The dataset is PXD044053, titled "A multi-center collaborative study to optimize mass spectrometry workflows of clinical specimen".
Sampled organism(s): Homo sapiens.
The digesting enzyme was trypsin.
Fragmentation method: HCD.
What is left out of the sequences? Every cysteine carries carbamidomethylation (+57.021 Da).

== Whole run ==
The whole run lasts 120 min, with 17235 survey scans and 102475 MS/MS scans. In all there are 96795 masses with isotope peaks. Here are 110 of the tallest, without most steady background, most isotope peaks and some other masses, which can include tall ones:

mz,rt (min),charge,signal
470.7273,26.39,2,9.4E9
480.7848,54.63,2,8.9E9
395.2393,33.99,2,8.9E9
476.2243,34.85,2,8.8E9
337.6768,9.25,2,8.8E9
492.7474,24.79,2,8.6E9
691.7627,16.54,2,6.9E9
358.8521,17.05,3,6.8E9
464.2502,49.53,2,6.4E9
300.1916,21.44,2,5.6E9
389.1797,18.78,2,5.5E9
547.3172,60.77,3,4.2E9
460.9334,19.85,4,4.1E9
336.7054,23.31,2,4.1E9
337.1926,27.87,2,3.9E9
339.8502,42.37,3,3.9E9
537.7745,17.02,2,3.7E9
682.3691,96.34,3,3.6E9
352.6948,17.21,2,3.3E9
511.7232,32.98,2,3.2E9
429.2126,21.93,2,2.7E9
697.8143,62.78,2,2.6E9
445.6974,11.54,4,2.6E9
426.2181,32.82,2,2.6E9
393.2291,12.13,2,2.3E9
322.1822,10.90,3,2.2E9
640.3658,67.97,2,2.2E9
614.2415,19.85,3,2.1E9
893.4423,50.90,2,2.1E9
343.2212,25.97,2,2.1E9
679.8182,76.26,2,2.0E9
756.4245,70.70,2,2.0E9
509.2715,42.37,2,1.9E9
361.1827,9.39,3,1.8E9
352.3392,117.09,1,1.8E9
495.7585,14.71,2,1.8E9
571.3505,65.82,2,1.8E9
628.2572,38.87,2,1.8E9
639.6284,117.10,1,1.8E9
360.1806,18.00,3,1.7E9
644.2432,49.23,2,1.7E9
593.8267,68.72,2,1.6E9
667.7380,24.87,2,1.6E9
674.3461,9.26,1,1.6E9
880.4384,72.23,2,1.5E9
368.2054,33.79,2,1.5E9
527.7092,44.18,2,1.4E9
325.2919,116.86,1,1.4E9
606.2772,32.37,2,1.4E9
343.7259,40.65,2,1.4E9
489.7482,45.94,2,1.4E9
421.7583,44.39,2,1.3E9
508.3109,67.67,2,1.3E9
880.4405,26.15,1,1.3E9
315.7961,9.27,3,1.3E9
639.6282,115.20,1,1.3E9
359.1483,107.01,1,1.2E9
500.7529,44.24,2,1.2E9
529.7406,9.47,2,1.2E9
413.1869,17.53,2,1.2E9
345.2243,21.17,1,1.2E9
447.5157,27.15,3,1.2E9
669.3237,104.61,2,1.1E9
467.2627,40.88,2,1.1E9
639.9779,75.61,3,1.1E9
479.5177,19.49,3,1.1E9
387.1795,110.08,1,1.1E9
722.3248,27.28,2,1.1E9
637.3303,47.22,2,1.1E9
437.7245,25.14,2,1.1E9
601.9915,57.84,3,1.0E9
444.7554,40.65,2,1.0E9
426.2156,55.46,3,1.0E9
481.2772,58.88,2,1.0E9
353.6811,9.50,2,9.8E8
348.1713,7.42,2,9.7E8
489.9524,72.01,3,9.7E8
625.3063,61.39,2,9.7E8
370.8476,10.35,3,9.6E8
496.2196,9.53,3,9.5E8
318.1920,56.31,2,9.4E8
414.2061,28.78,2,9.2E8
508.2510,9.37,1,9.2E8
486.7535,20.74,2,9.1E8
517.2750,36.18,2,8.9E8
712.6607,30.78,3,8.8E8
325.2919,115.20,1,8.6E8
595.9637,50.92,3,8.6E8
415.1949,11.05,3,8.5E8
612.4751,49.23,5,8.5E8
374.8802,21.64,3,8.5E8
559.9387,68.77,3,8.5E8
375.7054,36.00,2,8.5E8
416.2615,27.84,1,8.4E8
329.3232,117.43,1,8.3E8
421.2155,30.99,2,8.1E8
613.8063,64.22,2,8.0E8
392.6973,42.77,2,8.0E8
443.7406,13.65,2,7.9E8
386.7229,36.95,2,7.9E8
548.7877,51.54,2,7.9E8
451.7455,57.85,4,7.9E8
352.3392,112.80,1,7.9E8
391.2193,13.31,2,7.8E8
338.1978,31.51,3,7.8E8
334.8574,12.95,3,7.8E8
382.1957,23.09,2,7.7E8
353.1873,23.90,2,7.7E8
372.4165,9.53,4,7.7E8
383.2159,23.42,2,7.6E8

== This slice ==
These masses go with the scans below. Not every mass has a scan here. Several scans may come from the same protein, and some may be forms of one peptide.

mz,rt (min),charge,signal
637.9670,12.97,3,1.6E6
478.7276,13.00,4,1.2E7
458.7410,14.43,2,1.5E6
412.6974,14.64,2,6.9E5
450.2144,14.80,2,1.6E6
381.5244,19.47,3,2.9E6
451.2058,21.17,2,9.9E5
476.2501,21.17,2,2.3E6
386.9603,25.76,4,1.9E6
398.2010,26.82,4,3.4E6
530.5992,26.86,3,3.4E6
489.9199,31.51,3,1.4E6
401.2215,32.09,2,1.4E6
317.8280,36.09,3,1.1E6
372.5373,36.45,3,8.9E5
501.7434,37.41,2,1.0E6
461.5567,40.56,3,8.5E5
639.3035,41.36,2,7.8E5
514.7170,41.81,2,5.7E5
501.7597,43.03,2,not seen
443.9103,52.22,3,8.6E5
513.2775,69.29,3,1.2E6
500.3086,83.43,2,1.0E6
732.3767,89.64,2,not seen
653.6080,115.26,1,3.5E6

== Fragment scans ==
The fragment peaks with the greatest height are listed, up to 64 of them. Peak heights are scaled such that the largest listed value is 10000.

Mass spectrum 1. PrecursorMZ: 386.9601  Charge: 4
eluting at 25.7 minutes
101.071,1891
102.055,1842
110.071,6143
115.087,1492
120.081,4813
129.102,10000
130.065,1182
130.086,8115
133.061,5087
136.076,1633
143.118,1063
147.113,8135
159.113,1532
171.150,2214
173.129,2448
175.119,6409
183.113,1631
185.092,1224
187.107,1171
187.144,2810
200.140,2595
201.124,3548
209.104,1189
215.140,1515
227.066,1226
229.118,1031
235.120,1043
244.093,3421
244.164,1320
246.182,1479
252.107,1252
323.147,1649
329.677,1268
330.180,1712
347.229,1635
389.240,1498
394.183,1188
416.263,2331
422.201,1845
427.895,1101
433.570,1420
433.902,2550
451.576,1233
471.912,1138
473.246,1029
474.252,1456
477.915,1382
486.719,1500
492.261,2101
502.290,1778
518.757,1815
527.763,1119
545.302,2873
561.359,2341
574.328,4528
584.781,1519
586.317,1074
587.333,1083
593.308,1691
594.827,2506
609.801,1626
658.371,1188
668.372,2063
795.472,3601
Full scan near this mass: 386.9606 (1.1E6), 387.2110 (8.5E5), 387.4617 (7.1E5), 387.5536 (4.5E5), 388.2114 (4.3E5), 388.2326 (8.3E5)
Interpretation: LDQANHAPHTLTVK
Confidence: 0.99
Source protein: Protocadherin Fat 2 (FAT2, Q9NYQ8)
Assigned peaks:
147.11: y1
246.18: y2
347.23: y3
561.36: y5
795.47: y7
502.29: y9++
594.83: y11++
477.92: y13+++
229.12: b2
129.10: y1-H2O
130.09: y1-NH3
586.32: y11-NH3++
201.12: a2
323.15: ANH internal
394.18: ANHA internal
101.07: Q immonium
110.07: H immonium

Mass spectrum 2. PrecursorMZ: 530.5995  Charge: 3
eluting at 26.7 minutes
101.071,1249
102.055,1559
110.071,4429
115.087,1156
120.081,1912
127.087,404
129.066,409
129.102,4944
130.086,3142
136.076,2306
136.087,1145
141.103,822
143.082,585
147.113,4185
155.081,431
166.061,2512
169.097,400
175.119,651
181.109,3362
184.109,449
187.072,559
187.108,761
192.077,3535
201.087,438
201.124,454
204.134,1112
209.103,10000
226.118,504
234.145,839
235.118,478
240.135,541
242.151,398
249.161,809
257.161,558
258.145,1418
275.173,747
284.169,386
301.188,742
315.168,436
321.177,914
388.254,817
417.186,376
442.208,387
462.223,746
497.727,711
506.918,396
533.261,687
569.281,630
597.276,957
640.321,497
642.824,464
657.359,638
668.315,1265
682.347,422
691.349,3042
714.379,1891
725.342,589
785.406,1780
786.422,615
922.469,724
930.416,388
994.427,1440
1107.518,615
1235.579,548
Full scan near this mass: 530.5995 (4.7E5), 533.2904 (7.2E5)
Interpretation: AHPAGSFHAGPGDLQK
Confidence: 0.99
Source protein: Beta-galactoside alpha-2,6-sialyltransferase 2 (ST6GAL2, Q96JF0)
Assigned peaks:
147.11: y1
275.17: y2
388.25: y3
657.36: y6
714.38: y7
785.41: y8
922.47: y9
642.82: y13++
691.35: y14++
506.92: y15+++
209.10: b2
668.32: b7
129.10: y1-H2O
130.09: y1-NH3
257.16: y2-H2O
258.15: y2-NH3
640.32: y6-NH3
682.35: y14-H2O++
181.11: a2
127.09: GP-CO internal
129.07: AG internal
141.10: PA-CO internal
155.08: GP internal
169.10: PA internal
226.12: PAG internal
235.12: HP internal
242.15: LQ internal
597.28: PAGSFH internal
101.07: Q immonium
110.07: H immonium
120.08: F immonium

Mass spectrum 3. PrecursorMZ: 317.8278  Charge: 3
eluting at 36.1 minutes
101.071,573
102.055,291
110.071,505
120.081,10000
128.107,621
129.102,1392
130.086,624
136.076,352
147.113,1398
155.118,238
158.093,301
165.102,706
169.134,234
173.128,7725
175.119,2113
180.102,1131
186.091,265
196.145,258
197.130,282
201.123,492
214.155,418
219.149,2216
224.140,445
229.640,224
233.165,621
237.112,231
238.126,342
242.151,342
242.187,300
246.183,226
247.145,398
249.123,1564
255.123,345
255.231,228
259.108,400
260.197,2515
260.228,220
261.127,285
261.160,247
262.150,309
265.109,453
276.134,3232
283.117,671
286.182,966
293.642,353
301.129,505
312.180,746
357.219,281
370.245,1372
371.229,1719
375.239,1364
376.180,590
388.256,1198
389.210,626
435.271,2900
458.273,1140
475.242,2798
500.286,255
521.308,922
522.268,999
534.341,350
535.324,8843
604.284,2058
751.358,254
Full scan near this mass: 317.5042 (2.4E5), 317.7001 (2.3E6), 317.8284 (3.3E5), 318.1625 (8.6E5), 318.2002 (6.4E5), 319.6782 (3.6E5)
Interpretation: SIFEYHR
Confidence: 0.95
Source protein: Plexin domain-containing protein 1 (PLXDC1, Q8IUK5)
Assigned peaks:
175.12: y1
312.18: y2
475.24: y3
238.13: y3++
604.28: y4
751.36: y5
376.18: y5++
201.12: b2
158.09: y1-NH3
293.64: y4-H2O++
173.13: a2
102.06: E immonium
110.07: H immonium
120.08: F immonium
136.08: Y immonium

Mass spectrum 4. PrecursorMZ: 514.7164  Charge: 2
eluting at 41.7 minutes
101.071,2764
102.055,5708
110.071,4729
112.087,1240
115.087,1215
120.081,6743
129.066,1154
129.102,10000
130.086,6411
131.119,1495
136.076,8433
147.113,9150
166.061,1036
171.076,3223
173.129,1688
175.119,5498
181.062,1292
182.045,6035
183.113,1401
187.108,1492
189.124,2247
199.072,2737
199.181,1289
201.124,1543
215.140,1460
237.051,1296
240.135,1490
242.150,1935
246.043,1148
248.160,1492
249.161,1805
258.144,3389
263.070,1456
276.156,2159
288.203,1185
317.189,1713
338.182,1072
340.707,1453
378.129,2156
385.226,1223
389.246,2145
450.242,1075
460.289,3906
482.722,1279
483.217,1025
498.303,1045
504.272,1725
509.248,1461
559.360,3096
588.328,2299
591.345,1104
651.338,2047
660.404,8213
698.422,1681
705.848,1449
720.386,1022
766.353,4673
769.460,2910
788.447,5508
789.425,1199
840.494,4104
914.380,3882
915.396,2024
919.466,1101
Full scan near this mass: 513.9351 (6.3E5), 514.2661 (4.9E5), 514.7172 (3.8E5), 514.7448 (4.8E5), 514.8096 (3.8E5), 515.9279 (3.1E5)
Interpretation: DM[Oxidation]DFDIEK
Confidence: 0.99
Source protein: Protocadherin Fat 2 (FAT2, Q9NYQ8)
Assigned peaks:
147.11: y1
276.16: y2
389.25: y3
504.27: y4
651.34: y5
766.35: y6
263.07: b2
129.10: y1-H2O
130.09: y1-NH3
258.14: y2-H2O
199.07: b2-CH4SO
378.13: DFD internal
102.06: E immonium
120.08: F immonium

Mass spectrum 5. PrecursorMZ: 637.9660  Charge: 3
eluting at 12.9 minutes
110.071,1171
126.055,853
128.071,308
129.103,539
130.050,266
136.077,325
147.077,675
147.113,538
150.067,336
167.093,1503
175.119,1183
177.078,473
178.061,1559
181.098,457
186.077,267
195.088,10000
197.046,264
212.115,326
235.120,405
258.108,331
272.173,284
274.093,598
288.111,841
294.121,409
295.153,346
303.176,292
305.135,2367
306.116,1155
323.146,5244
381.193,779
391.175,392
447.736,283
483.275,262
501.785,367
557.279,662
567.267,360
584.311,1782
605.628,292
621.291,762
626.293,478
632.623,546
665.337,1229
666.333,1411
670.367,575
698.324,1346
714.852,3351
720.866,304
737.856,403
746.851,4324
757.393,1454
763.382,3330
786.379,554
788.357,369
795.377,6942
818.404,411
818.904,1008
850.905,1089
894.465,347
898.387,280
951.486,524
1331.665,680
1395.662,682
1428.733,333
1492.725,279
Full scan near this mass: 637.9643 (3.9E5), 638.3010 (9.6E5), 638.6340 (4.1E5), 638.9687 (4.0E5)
Interpretation: GHQPPPEM[Oxidation]AGHSLASSHR
Confidence: 0.99
Source protein: Calsyntenin-3 (CLSTN3, Q9BQT9)
Assigned peaks:
175.12: y1
557.28: y5
670.37: y6
757.39: y7
894.47: y8
447.74: y8++
951.49: y9
1395.66: y13
698.32: y13++
746.85: y14++
795.38: y15++
195.09: b2
323.15: b3
381.19: y3-H2O
714.85: y14-CH4SO++
737.86: y14-H2O++
763.38: y15-CH4SO++
786.38: y15-H2O++
850.91: y16-NH3++
177.08: b2-H2O
305.14: b3-H2O
306.12: b3-NH3
167.09: a2
295.15: a3
110.07: H immonium

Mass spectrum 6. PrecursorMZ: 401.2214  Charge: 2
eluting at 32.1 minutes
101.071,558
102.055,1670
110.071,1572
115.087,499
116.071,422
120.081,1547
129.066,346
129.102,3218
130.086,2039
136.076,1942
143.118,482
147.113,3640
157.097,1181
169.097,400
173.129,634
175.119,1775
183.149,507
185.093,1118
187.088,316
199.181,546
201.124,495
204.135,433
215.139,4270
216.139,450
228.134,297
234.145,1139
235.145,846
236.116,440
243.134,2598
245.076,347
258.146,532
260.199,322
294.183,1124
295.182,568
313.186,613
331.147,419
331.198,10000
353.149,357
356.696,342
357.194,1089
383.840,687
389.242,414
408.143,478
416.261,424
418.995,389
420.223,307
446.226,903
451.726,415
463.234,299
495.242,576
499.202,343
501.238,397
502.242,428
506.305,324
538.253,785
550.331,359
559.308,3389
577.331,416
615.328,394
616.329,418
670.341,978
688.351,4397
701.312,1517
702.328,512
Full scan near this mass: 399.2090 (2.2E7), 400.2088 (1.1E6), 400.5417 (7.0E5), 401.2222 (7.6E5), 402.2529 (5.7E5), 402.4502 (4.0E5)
Interpretation: IELDPSK
Confidence: 0.99
Source protein: Plexin domain-containing protein 1 (PLXDC1, Q8IUK5)
Assigned peaks:
147.11: y1
234.15: y2
331.20: y3
446.23: y4
559.31: y5
688.35: y6
243.13: b2
129.10: y1-H2O
130.09: y1-NH3
313.19: y3-H2O
670.34: y6-H2O
215.14: a2
157.10: PS-CO internal
185.09: PS internal
102.06: E immonium

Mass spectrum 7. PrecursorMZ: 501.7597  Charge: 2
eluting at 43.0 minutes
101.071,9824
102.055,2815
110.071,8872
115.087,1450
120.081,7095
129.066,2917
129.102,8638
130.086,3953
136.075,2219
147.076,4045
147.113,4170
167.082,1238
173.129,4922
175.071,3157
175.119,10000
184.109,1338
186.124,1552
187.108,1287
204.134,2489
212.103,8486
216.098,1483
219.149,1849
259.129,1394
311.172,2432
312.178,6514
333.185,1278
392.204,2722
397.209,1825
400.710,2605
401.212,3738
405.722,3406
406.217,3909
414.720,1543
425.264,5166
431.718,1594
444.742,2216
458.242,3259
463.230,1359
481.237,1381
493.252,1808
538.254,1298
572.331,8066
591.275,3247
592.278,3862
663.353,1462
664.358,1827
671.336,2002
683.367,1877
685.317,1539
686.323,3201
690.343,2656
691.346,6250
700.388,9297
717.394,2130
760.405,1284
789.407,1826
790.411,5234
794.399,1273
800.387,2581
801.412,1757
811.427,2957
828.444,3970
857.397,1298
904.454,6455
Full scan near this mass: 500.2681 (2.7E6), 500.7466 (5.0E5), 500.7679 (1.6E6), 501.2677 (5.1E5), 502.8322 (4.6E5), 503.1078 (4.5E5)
Interpretation: SSQQFLHR
Confidence: 0.99
Source protein: Calsyntenin-3 (CLSTN3, Q9BQT9)
Assigned peaks:
175.12: y1
312.18: y2
425.26: y3
572.33: y4
700.39: y5
828.44: y6
458.24: y7++
175.07: b2
691.35: b6
683.37: y5-NH3
811.43: y6-NH3
406.22: y6-NH3++
147.08: a2
493.25: p-NH3++
216.10: SQ internal
101.07: Q immonium
110.07: H immonium
120.08: F immonium

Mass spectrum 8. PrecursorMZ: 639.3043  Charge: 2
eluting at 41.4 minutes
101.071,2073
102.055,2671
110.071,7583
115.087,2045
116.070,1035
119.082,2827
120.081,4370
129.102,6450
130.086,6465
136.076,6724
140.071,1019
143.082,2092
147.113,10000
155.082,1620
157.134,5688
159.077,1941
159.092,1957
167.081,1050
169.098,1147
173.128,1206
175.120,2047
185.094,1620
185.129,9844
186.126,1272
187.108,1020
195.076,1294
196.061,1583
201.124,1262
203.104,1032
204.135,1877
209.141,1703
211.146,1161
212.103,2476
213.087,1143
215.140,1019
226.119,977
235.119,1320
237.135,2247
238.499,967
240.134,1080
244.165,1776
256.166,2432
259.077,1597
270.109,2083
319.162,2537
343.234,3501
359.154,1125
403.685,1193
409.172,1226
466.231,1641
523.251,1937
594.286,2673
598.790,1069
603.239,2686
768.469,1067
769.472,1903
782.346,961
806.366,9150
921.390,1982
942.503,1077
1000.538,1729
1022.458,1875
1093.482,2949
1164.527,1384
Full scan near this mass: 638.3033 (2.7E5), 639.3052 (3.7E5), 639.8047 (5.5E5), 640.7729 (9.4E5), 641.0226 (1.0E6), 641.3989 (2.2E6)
Interpretation: LAATDPDAGFN[Deamidated]GK
Confidence: 0.99
Source protein: Protocadherin Fat 2 (FAT2, Q9NYQ8)
Assigned peaks:
147.11: y1
204.14: y2
319.16: y3
466.23: y4
523.25: y5
594.29: y6
806.37: y8
403.69: y8++
921.39: y9
1022.46: y10
1093.48: y11
1164.53: y12
185.13: b2
256.17: b3
129.10: y1-H2O
130.09: y1-NH3
187.11: y2-NH3
157.13: a2
115.09: AA-CO internal
143.08: AA internal
185.09: DP-CO internal
213.09: DP internal
359.15: AATD internal
603.24: PDAGFN[Deamidated] internal
120.08: F immonium

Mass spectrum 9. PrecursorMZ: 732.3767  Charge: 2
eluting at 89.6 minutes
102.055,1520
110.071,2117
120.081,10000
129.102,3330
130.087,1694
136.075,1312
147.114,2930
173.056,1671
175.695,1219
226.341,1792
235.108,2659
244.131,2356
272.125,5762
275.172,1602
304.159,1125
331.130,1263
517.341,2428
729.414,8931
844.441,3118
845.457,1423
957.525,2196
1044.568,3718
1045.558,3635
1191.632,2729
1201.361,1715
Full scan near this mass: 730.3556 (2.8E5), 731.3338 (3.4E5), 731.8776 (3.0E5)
Interpretation: DGVFSLDPDTGVIK picked at isotope +1
Confidence: 0.99
Source protein: Protocadherin Fat 2 (FAT2, Q9NYQ8)
Assigned peaks:
147.11: y1
517.34: y5
729.41: y7
844.44: y8
957.53: y9
1044.57: y10
1191.63: y11
173.06: b2
272.13: b3
129.10: y1-H2O
130.09: y1-NH3
244.13: a3
235.11: FS internal
120.08: F immonium

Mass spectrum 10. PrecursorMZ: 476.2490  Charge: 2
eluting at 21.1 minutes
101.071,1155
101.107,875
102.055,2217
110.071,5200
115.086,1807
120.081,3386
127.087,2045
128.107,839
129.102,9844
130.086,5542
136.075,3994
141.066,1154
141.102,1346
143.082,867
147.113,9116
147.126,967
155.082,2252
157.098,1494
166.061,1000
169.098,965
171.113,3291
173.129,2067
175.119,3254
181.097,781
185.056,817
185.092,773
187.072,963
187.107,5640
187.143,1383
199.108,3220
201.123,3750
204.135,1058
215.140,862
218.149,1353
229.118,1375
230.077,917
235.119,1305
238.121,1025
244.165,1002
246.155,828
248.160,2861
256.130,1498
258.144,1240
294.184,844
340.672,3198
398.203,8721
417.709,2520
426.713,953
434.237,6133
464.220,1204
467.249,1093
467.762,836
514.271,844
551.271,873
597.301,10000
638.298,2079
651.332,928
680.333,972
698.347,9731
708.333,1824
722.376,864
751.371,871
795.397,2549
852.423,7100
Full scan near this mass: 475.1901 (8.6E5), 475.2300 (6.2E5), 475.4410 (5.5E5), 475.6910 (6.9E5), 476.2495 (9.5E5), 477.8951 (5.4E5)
Interpretation: VGPTYSTAR
Confidence: 0.99
Source protein: Protocadherin Fat 2 (FAT2, Q9NYQ8)
Assigned peaks:
175.12: y1
246.16: y2
434.24: y4
597.30: y5
698.35: y6
795.40: y7
398.20: y7++
852.42: y8
426.71: y8++
157.10: b2
680.33: y6-H2O
340.67: y6-H2O++
417.71: y8-H2O++
129.10: a2
467.25: p-H2O++
127.09: GP-CO internal
155.08: GP internal
171.11: PT-CO internal
181.10: PT-H2O internal
199.11: PT internal
238.12: GPT-H2O internal
256.13: GPT internal
136.08: Y immonium

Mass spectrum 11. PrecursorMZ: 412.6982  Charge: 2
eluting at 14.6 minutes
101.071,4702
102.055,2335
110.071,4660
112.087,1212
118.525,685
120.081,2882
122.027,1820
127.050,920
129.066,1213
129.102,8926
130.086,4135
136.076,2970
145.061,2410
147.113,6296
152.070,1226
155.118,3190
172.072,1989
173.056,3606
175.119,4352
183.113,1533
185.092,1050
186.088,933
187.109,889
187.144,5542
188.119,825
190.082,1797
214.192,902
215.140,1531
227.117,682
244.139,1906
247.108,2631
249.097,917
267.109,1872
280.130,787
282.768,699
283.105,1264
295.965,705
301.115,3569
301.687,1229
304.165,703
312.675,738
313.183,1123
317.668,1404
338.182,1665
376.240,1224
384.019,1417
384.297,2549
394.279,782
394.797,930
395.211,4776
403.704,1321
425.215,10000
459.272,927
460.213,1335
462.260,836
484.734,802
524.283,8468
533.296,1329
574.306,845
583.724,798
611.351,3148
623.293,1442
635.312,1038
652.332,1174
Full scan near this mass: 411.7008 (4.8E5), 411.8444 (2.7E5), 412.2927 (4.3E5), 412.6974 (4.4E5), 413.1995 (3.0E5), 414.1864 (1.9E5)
Interpretation: DGQVSYR
Confidence: 0.95
Source protein: Protocadherin Fat 2 (FAT2, Q9NYQ8)
Assigned peaks:
175.12: y1
338.18: y2
425.22: y3
524.28: y4
173.06: b2
301.12: b3
635.31: y5-NH3
317.67: y5-H2O++
283.11: b3-H2O
145.06: a2
101.07: Q immonium
112.09: R-NH3 immonium
136.08: Y immonium

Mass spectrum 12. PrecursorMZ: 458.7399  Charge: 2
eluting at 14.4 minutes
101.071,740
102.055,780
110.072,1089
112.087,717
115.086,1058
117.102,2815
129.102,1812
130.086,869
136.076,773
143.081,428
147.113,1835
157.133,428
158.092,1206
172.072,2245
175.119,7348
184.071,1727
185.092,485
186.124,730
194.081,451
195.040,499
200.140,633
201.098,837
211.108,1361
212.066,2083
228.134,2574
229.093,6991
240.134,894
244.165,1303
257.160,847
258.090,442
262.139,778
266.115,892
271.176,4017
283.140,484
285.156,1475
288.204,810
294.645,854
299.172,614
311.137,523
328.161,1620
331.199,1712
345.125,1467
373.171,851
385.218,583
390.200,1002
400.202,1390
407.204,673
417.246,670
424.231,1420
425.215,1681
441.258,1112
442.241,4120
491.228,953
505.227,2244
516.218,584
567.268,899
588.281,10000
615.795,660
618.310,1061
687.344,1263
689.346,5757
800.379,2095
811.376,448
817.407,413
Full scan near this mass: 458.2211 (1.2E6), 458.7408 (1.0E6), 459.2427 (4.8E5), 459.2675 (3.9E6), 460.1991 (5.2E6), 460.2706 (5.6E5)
Interpretation: VQAIDQDK
Confidence: 0.99
Source protein: Protocadherin Fat 2 (FAT2, Q9NYQ8)
Assigned peaks:
147.11: y1
262.14: y2
390.20: y3
505.23: y4
618.31: y5
689.35: y6
817.41: y7
228.13: b2
299.17: b3
129.10: y1-H2O
130.09: y1-NH3
373.17: y3-NH3
800.38: y7-NH3
400.20: y7-H2O++
211.11: b2-NH3
200.14: a2
271.18: a3
101.07: Q immonium

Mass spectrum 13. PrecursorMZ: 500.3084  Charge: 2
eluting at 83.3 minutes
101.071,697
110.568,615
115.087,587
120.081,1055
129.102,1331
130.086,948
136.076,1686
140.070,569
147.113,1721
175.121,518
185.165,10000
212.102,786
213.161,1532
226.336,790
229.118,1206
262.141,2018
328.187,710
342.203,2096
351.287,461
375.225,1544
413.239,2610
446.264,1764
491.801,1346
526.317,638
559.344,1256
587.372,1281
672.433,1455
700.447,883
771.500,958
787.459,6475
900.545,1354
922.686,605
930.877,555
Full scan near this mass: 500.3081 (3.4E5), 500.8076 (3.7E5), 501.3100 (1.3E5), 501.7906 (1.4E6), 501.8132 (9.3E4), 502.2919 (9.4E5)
Interpretation: VIDLLAIDK
Confidence: 0.99
Source protein: Protocadherin Fat 2 (FAT2, Q9NYQ8)
Assigned peaks:
147.11: y1
262.14: y2
375.23: y3
446.26: y4
559.34: y5
672.43: y6
787.46: y7
900.55: y8
213.16: b2
328.19: b3
129.10: y1-H2O
130.09: y1-NH3
185.17: a2
491.80: p-NH3++
229.12: ID internal
342.20: IDL internal
413.24: DLLA internal

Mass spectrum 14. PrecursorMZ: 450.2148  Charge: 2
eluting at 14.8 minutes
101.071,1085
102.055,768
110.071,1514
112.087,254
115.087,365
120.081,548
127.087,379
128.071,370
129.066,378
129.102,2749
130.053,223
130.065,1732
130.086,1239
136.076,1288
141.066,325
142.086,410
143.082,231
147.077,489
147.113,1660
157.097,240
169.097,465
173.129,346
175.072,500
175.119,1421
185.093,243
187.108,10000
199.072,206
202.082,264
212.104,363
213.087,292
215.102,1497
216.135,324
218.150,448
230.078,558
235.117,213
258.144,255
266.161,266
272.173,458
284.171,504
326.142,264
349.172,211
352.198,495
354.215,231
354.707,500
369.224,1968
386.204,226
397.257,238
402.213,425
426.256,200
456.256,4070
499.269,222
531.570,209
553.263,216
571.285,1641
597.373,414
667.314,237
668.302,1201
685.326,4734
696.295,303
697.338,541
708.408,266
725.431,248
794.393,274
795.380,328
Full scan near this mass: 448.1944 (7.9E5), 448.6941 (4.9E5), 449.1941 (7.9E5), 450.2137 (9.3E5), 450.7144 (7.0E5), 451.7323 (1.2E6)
Interpretation: DVNDSPPR
Confidence: 0.99
Source protein: Protocadherin Fat 2 (FAT2, Q9NYQ8) (or a close relative)
Assigned peaks:
175.12: y1
272.17: y2
369.22: y3
456.26: y4
571.29: y5
685.33: y6
215.10: b2
352.20: y3-NH3
667.31: y6-H2O
668.30: y6-NH3
187.11: a2
157.10: SP-CO internal
185.09: SP internal
202.08: ND-CO internal
230.08: ND internal
112.09: R-NH3 immonium

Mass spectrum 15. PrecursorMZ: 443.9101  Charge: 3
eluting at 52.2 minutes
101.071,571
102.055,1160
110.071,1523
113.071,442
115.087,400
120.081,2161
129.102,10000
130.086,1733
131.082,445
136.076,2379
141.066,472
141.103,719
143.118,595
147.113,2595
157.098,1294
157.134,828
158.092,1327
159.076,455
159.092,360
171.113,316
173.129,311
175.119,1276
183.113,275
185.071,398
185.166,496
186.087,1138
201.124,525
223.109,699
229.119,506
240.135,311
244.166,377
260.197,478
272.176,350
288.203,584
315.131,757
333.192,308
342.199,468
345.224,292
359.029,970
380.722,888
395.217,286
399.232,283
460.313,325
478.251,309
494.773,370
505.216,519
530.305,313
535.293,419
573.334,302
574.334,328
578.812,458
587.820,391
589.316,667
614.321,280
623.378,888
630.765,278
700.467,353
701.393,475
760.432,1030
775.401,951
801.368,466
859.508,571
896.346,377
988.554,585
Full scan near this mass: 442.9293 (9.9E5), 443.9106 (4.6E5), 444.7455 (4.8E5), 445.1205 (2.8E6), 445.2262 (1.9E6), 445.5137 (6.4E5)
Interpretation: GVNAEVHYSLLK
Confidence: 0.99
Source protein: Protocadherin Fat 2 (FAT2, Q9NYQ8)
Assigned peaks:
147.11: y1
260.20: y2
460.31: y4
623.38: y5
760.43: y6
380.72: y6++
859.51: y7
988.55: y8
494.77: y8++
530.31: y9++
157.10: b2
130.09: y1-NH3
578.81: y10-NH3++
129.10: a2
158.09: NA-CO internal
173.13: SL-CO internal
183.11: SL-H2O internal
186.09: NA internal
201.12: SL internal
229.12: EV internal
315.13: NAE internal
102.06: E immonium
110.07: H immonium
136.08: Y immonium

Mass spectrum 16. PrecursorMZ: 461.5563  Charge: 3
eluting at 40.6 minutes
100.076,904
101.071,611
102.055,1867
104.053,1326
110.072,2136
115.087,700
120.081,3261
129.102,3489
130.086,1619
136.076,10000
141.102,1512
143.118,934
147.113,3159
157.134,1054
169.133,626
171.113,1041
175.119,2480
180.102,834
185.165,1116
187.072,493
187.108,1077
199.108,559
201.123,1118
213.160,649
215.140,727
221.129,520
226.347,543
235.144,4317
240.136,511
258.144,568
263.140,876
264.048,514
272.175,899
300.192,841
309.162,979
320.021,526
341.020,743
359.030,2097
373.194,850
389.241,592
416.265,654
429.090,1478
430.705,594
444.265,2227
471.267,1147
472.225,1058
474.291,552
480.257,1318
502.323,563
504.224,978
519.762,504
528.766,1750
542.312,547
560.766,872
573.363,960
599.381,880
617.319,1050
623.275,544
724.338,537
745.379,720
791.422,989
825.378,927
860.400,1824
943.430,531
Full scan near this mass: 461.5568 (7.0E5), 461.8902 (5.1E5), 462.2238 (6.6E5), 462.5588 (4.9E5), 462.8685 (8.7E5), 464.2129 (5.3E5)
Interpretation: YVLM[Oxidation]DGAHGTFR
Confidence: 0.99
Source protein: Protocadherin Fat 2 (FAT2, Q9NYQ8)
Assigned peaks:
175.12: y1
480.26: y4
617.32: y5
309.16: y5++
745.38: y7
373.19: y7++
860.40: y8
430.71: y8++
504.22: y9++
560.77: y10++
263.14: b2
472.23: y9-CH4SO++
528.77: y10-CH4SO++
235.14: a2
185.17: VL-CO internal
213.16: VL internal
104.05: M immonium
110.07: H immonium
120.08: F immonium
136.08: Y immonium

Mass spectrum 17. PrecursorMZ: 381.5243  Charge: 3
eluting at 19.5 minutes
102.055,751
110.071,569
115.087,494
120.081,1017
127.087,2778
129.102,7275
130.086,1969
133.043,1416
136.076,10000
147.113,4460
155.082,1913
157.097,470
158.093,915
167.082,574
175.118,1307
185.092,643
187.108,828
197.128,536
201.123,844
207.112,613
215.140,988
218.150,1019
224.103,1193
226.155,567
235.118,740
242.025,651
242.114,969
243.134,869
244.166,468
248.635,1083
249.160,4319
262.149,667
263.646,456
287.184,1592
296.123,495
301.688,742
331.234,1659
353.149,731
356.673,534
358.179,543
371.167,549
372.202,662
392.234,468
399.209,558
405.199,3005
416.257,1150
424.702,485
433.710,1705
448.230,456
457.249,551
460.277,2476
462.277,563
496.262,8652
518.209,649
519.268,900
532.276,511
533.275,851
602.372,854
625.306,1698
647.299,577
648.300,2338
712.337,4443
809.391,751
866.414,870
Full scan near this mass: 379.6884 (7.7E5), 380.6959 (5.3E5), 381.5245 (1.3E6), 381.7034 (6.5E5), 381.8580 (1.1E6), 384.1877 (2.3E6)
Interpretation: LYGPSEPHSR
Confidence: 0.99
Source protein: Plexin domain-containing protein 1 (PLXDC1, Q8IUK5)
Assigned peaks:
175.12: y1
262.15: y2
399.21: y3
496.26: y4
248.64: y4++
625.31: y5
712.34: y6
356.67: y6++
809.39: y7
405.20: y7++
866.41: y8
433.71: y8++
647.30: b6
158.09: y1-NH3
424.70: y8-H2O++
249.16: a2
127.09: GP-CO internal
155.08: GP internal
157.10: PS-CO internal
167.08: PS-H2O internal
185.09: PS internal
224.10: GPS-H2O internal
235.12: PH internal
242.11: GPS internal
102.06: E immonium
110.07: H immonium
136.08: Y immonium

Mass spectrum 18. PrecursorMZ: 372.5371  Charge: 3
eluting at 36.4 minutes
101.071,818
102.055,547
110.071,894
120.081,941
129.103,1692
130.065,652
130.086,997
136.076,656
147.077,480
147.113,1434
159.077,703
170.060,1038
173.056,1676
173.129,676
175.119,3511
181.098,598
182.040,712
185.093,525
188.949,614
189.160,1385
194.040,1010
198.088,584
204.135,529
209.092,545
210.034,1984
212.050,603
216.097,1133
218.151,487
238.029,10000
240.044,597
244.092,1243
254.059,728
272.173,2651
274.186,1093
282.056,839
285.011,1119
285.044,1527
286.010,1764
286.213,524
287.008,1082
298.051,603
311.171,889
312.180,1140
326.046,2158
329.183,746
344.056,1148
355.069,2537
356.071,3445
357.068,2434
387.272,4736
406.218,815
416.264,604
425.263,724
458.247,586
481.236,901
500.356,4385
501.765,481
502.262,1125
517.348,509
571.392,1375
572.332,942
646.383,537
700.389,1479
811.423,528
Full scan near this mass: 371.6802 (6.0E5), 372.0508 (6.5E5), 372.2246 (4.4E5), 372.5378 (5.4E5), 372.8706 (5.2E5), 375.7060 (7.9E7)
Against scan 7, the neutral mass is about 113.08 Da heavier. Shared peaks include scan 7's y1, y2, y3, y4, y5 and y7++.
Interpretation: LSSQQFLHR
Confidence: 0.90
Source protein: Calsyntenin-3 (CLSTN3, Q9BQT9)
Assigned peaks:
175.12: y1
312.18: y2
425.26: y3
572.33: y4
700.39: y5
458.25: y7++
501.77: y8++
811.42: y6-NH3
406.22: y6-NH3++
173.13: a2
101.07: Q immonium
110.07: H immonium
120.08: F immonium

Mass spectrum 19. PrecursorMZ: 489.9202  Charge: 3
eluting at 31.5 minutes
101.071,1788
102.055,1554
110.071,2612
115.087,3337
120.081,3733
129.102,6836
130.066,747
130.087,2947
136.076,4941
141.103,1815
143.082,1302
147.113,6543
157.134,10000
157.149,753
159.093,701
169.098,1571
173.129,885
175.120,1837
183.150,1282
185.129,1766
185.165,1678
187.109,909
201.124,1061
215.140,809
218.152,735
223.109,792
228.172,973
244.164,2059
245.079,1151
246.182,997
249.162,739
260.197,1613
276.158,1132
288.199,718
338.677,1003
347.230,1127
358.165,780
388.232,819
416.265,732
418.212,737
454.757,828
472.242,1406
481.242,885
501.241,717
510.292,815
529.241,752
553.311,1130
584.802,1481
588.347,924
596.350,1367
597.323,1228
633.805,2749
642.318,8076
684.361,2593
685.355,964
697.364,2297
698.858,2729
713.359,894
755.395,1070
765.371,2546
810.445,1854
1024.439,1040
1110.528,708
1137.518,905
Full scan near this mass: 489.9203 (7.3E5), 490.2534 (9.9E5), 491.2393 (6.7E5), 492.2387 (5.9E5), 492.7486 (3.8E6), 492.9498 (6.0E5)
Interpretation: ALDREQASSYSLK
Confidence: 0.99
Source protein: Protocadherin Fat 2 (FAT2, Q9NYQ8)
Assigned peaks:
147.11: y1
260.20: y2
347.23: y3
510.29: y4
597.32: y5
684.36: y6
755.40: y7
584.80: y10++
642.32: y11++
698.86: y12++
185.13: b2
713.36: b6
129.10: y1-H2O
130.09: y1-NH3
633.81: y11-NH3++
157.13: a2
173.13: SL-CO internal
201.12: SL internal
529.24: DREQ internal
101.07: Q immonium
102.06: E immonium
136.08: Y immonium

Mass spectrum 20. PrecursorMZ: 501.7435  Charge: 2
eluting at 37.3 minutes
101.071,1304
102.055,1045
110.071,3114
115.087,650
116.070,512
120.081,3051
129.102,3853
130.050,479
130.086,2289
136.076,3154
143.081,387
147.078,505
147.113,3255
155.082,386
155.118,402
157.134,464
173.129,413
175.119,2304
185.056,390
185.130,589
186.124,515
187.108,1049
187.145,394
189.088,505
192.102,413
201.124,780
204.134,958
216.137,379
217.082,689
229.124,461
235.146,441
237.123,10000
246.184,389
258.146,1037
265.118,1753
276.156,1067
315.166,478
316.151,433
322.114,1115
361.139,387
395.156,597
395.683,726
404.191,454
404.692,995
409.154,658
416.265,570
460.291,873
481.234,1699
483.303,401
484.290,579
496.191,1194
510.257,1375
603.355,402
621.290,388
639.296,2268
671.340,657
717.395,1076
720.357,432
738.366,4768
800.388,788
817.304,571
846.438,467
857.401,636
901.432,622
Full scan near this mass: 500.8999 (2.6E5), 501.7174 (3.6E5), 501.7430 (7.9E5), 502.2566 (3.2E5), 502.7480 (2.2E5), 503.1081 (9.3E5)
Interpretation: TYVESFEK
Confidence: 0.99
Source protein: Protocadherin Fat 2 (FAT2, Q9NYQ8)
Assigned peaks:
147.11: y1
276.16: y2
510.26: y4
639.30: y5
738.37: y6
901.43: y7
265.12: b2
129.10: y1-H2O
130.09: y1-NH3
258.15: y2-H2O
621.29: y5-H2O
720.36: y6-H2O
237.12: a2
189.09: ES-CO internal
217.08: ES internal
316.15: VES internal
102.06: E immonium
120.08: F immonium
136.08: Y immonium

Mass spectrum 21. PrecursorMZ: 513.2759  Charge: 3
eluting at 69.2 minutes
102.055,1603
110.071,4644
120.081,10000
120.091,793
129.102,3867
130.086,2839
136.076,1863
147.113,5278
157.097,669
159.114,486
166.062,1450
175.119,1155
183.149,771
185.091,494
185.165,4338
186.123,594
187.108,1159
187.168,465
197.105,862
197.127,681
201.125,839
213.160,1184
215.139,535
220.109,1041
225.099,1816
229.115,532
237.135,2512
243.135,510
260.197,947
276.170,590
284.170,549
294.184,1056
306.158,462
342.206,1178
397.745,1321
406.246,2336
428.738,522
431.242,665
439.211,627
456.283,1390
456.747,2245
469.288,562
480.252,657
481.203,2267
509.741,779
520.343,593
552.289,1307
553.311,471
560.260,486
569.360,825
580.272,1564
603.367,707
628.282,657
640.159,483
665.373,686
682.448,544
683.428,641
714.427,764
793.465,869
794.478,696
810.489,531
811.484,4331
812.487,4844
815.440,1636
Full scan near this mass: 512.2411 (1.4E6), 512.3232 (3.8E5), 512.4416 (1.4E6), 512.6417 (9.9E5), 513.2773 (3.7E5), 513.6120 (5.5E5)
Interpretation: VHEDVFPGHFILK
Confidence: 0.99
Source protein: Protocadherin Fat 2 (FAT2, Q9NYQ8)
Assigned peaks:
147.11: y1
260.20: y2
714.43: y6
811.48: y7
406.25: y7++
480.25: y12+++
237.14: b2
481.20: b4
580.27: b5
509.74: b9++
129.10: y1-H2O
130.09: y1-NH3
439.21: FPGH internal
665.37: PGHFIL internal
102.06: E immonium
110.07: H immonium
120.08: F immonium

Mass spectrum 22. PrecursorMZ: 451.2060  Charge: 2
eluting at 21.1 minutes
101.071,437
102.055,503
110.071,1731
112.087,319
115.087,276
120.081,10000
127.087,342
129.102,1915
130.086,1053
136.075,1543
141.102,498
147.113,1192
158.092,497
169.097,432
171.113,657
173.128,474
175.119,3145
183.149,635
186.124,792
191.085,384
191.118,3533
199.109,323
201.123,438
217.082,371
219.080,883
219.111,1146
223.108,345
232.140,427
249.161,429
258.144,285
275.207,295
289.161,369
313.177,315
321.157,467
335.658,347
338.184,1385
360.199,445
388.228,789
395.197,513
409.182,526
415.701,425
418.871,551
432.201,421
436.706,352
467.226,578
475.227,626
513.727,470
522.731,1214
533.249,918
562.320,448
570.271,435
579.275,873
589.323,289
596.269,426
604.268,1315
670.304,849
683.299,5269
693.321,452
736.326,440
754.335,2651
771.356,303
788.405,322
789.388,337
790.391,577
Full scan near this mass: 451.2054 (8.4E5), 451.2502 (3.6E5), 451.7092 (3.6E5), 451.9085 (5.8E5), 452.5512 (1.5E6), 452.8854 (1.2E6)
Interpretation: FASEEYR
Confidence: 0.99
Source protein: Protocadherin Fat 2 (FAT2, Q9NYQ8)
Assigned peaks:
175.12: y1
338.18: y2
467.23: y3
596.27: y4
683.30: y5
754.34: y6
219.11: b2
158.09: y1-NH3
321.16: y2-NH3
736.33: y6-H2O
191.12: a2
217.08: SE internal
102.06: E immonium
112.09: R-NH3 immonium
120.08: F immonium
136.08: Y immonium

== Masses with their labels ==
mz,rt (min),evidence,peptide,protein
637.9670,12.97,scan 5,GHQPPPEM[Oxidation]AGHSLASSHR,CLSTN3
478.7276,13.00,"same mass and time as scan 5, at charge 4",GHQPPPEM[Oxidation]AGHSLASSHR,CLSTN3
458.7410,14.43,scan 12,VQAIDQDK,FAT2
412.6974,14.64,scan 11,DGQVSYR,FAT2
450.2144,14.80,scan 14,DVNDSPPR,FAT2 (or a close relative)
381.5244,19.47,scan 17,LYGPSEPHSR,PLXDC1
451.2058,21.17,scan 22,FASEEYR,FAT2
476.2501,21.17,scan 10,VGPTYSTAR,FAT2
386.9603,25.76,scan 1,LDQANHAPHTLTVK,FAT2
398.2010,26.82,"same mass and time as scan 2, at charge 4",AHPAGSFHAGPGDLQK,ST6GAL2
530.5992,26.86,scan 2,AHPAGSFHAGPGDLQK,ST6GAL2
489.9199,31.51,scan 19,ALDREQASSYSLK,FAT2
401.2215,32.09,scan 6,IELDPSK,PLXDC1
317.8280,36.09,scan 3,SIFEYHR,PLXDC1
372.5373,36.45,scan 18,LSSQQFLHR,CLSTN3
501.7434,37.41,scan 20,TYVESFEK,FAT2
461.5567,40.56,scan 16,YVLM[Oxidation]DGAHGTFR,FAT2
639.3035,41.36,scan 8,LAATDPDAGFN[Deamidated]GK,FAT2
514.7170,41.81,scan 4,DM[Oxidation]DFDIEK,FAT2
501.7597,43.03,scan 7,SSQQFLHR,CLSTN3
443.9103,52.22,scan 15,GVNAEVHYSLLK,FAT2
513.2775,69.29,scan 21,VHEDVFPGHFILK,FAT2
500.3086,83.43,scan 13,VIDLLAIDK,FAT2
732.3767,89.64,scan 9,DGVFSLDPDTGVIK picked at isotope +1,FAT2
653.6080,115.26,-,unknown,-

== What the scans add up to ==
- Scans 1, 4, 8, 9, 10, 11, 12, 13, 14, 15, 16, 19, 20, 21 and 22: 15 peptides of Protocadherin Fat 2 (FAT2, Q9NYQ8). These scans cover residues 50-57, 737-749, 962-973, 1390-1397, 1470-1477, 1585-1596, 1618-1631, 1864-1871, 2500-2508, 2737-2750, 2829-2835, 2906-2912, 3020-3032, 3383-3395 and 3747-3755 of its 4349 residues. 1 of the peptides could also come from a close relative.
- Scans 3, 6 and 17: 3 peptides of Plexin domain-containing protein 1 (PLXDC1, Q8IUK5). These scans cover residues 96-105 and 276-289 of its 500 residues.
- Scans 5, 7 and 18: 3 peptides of Calsyntenin-3 (CLSTN3, Q9BQT9). These scans cover residues 814-840 of its 956 residues.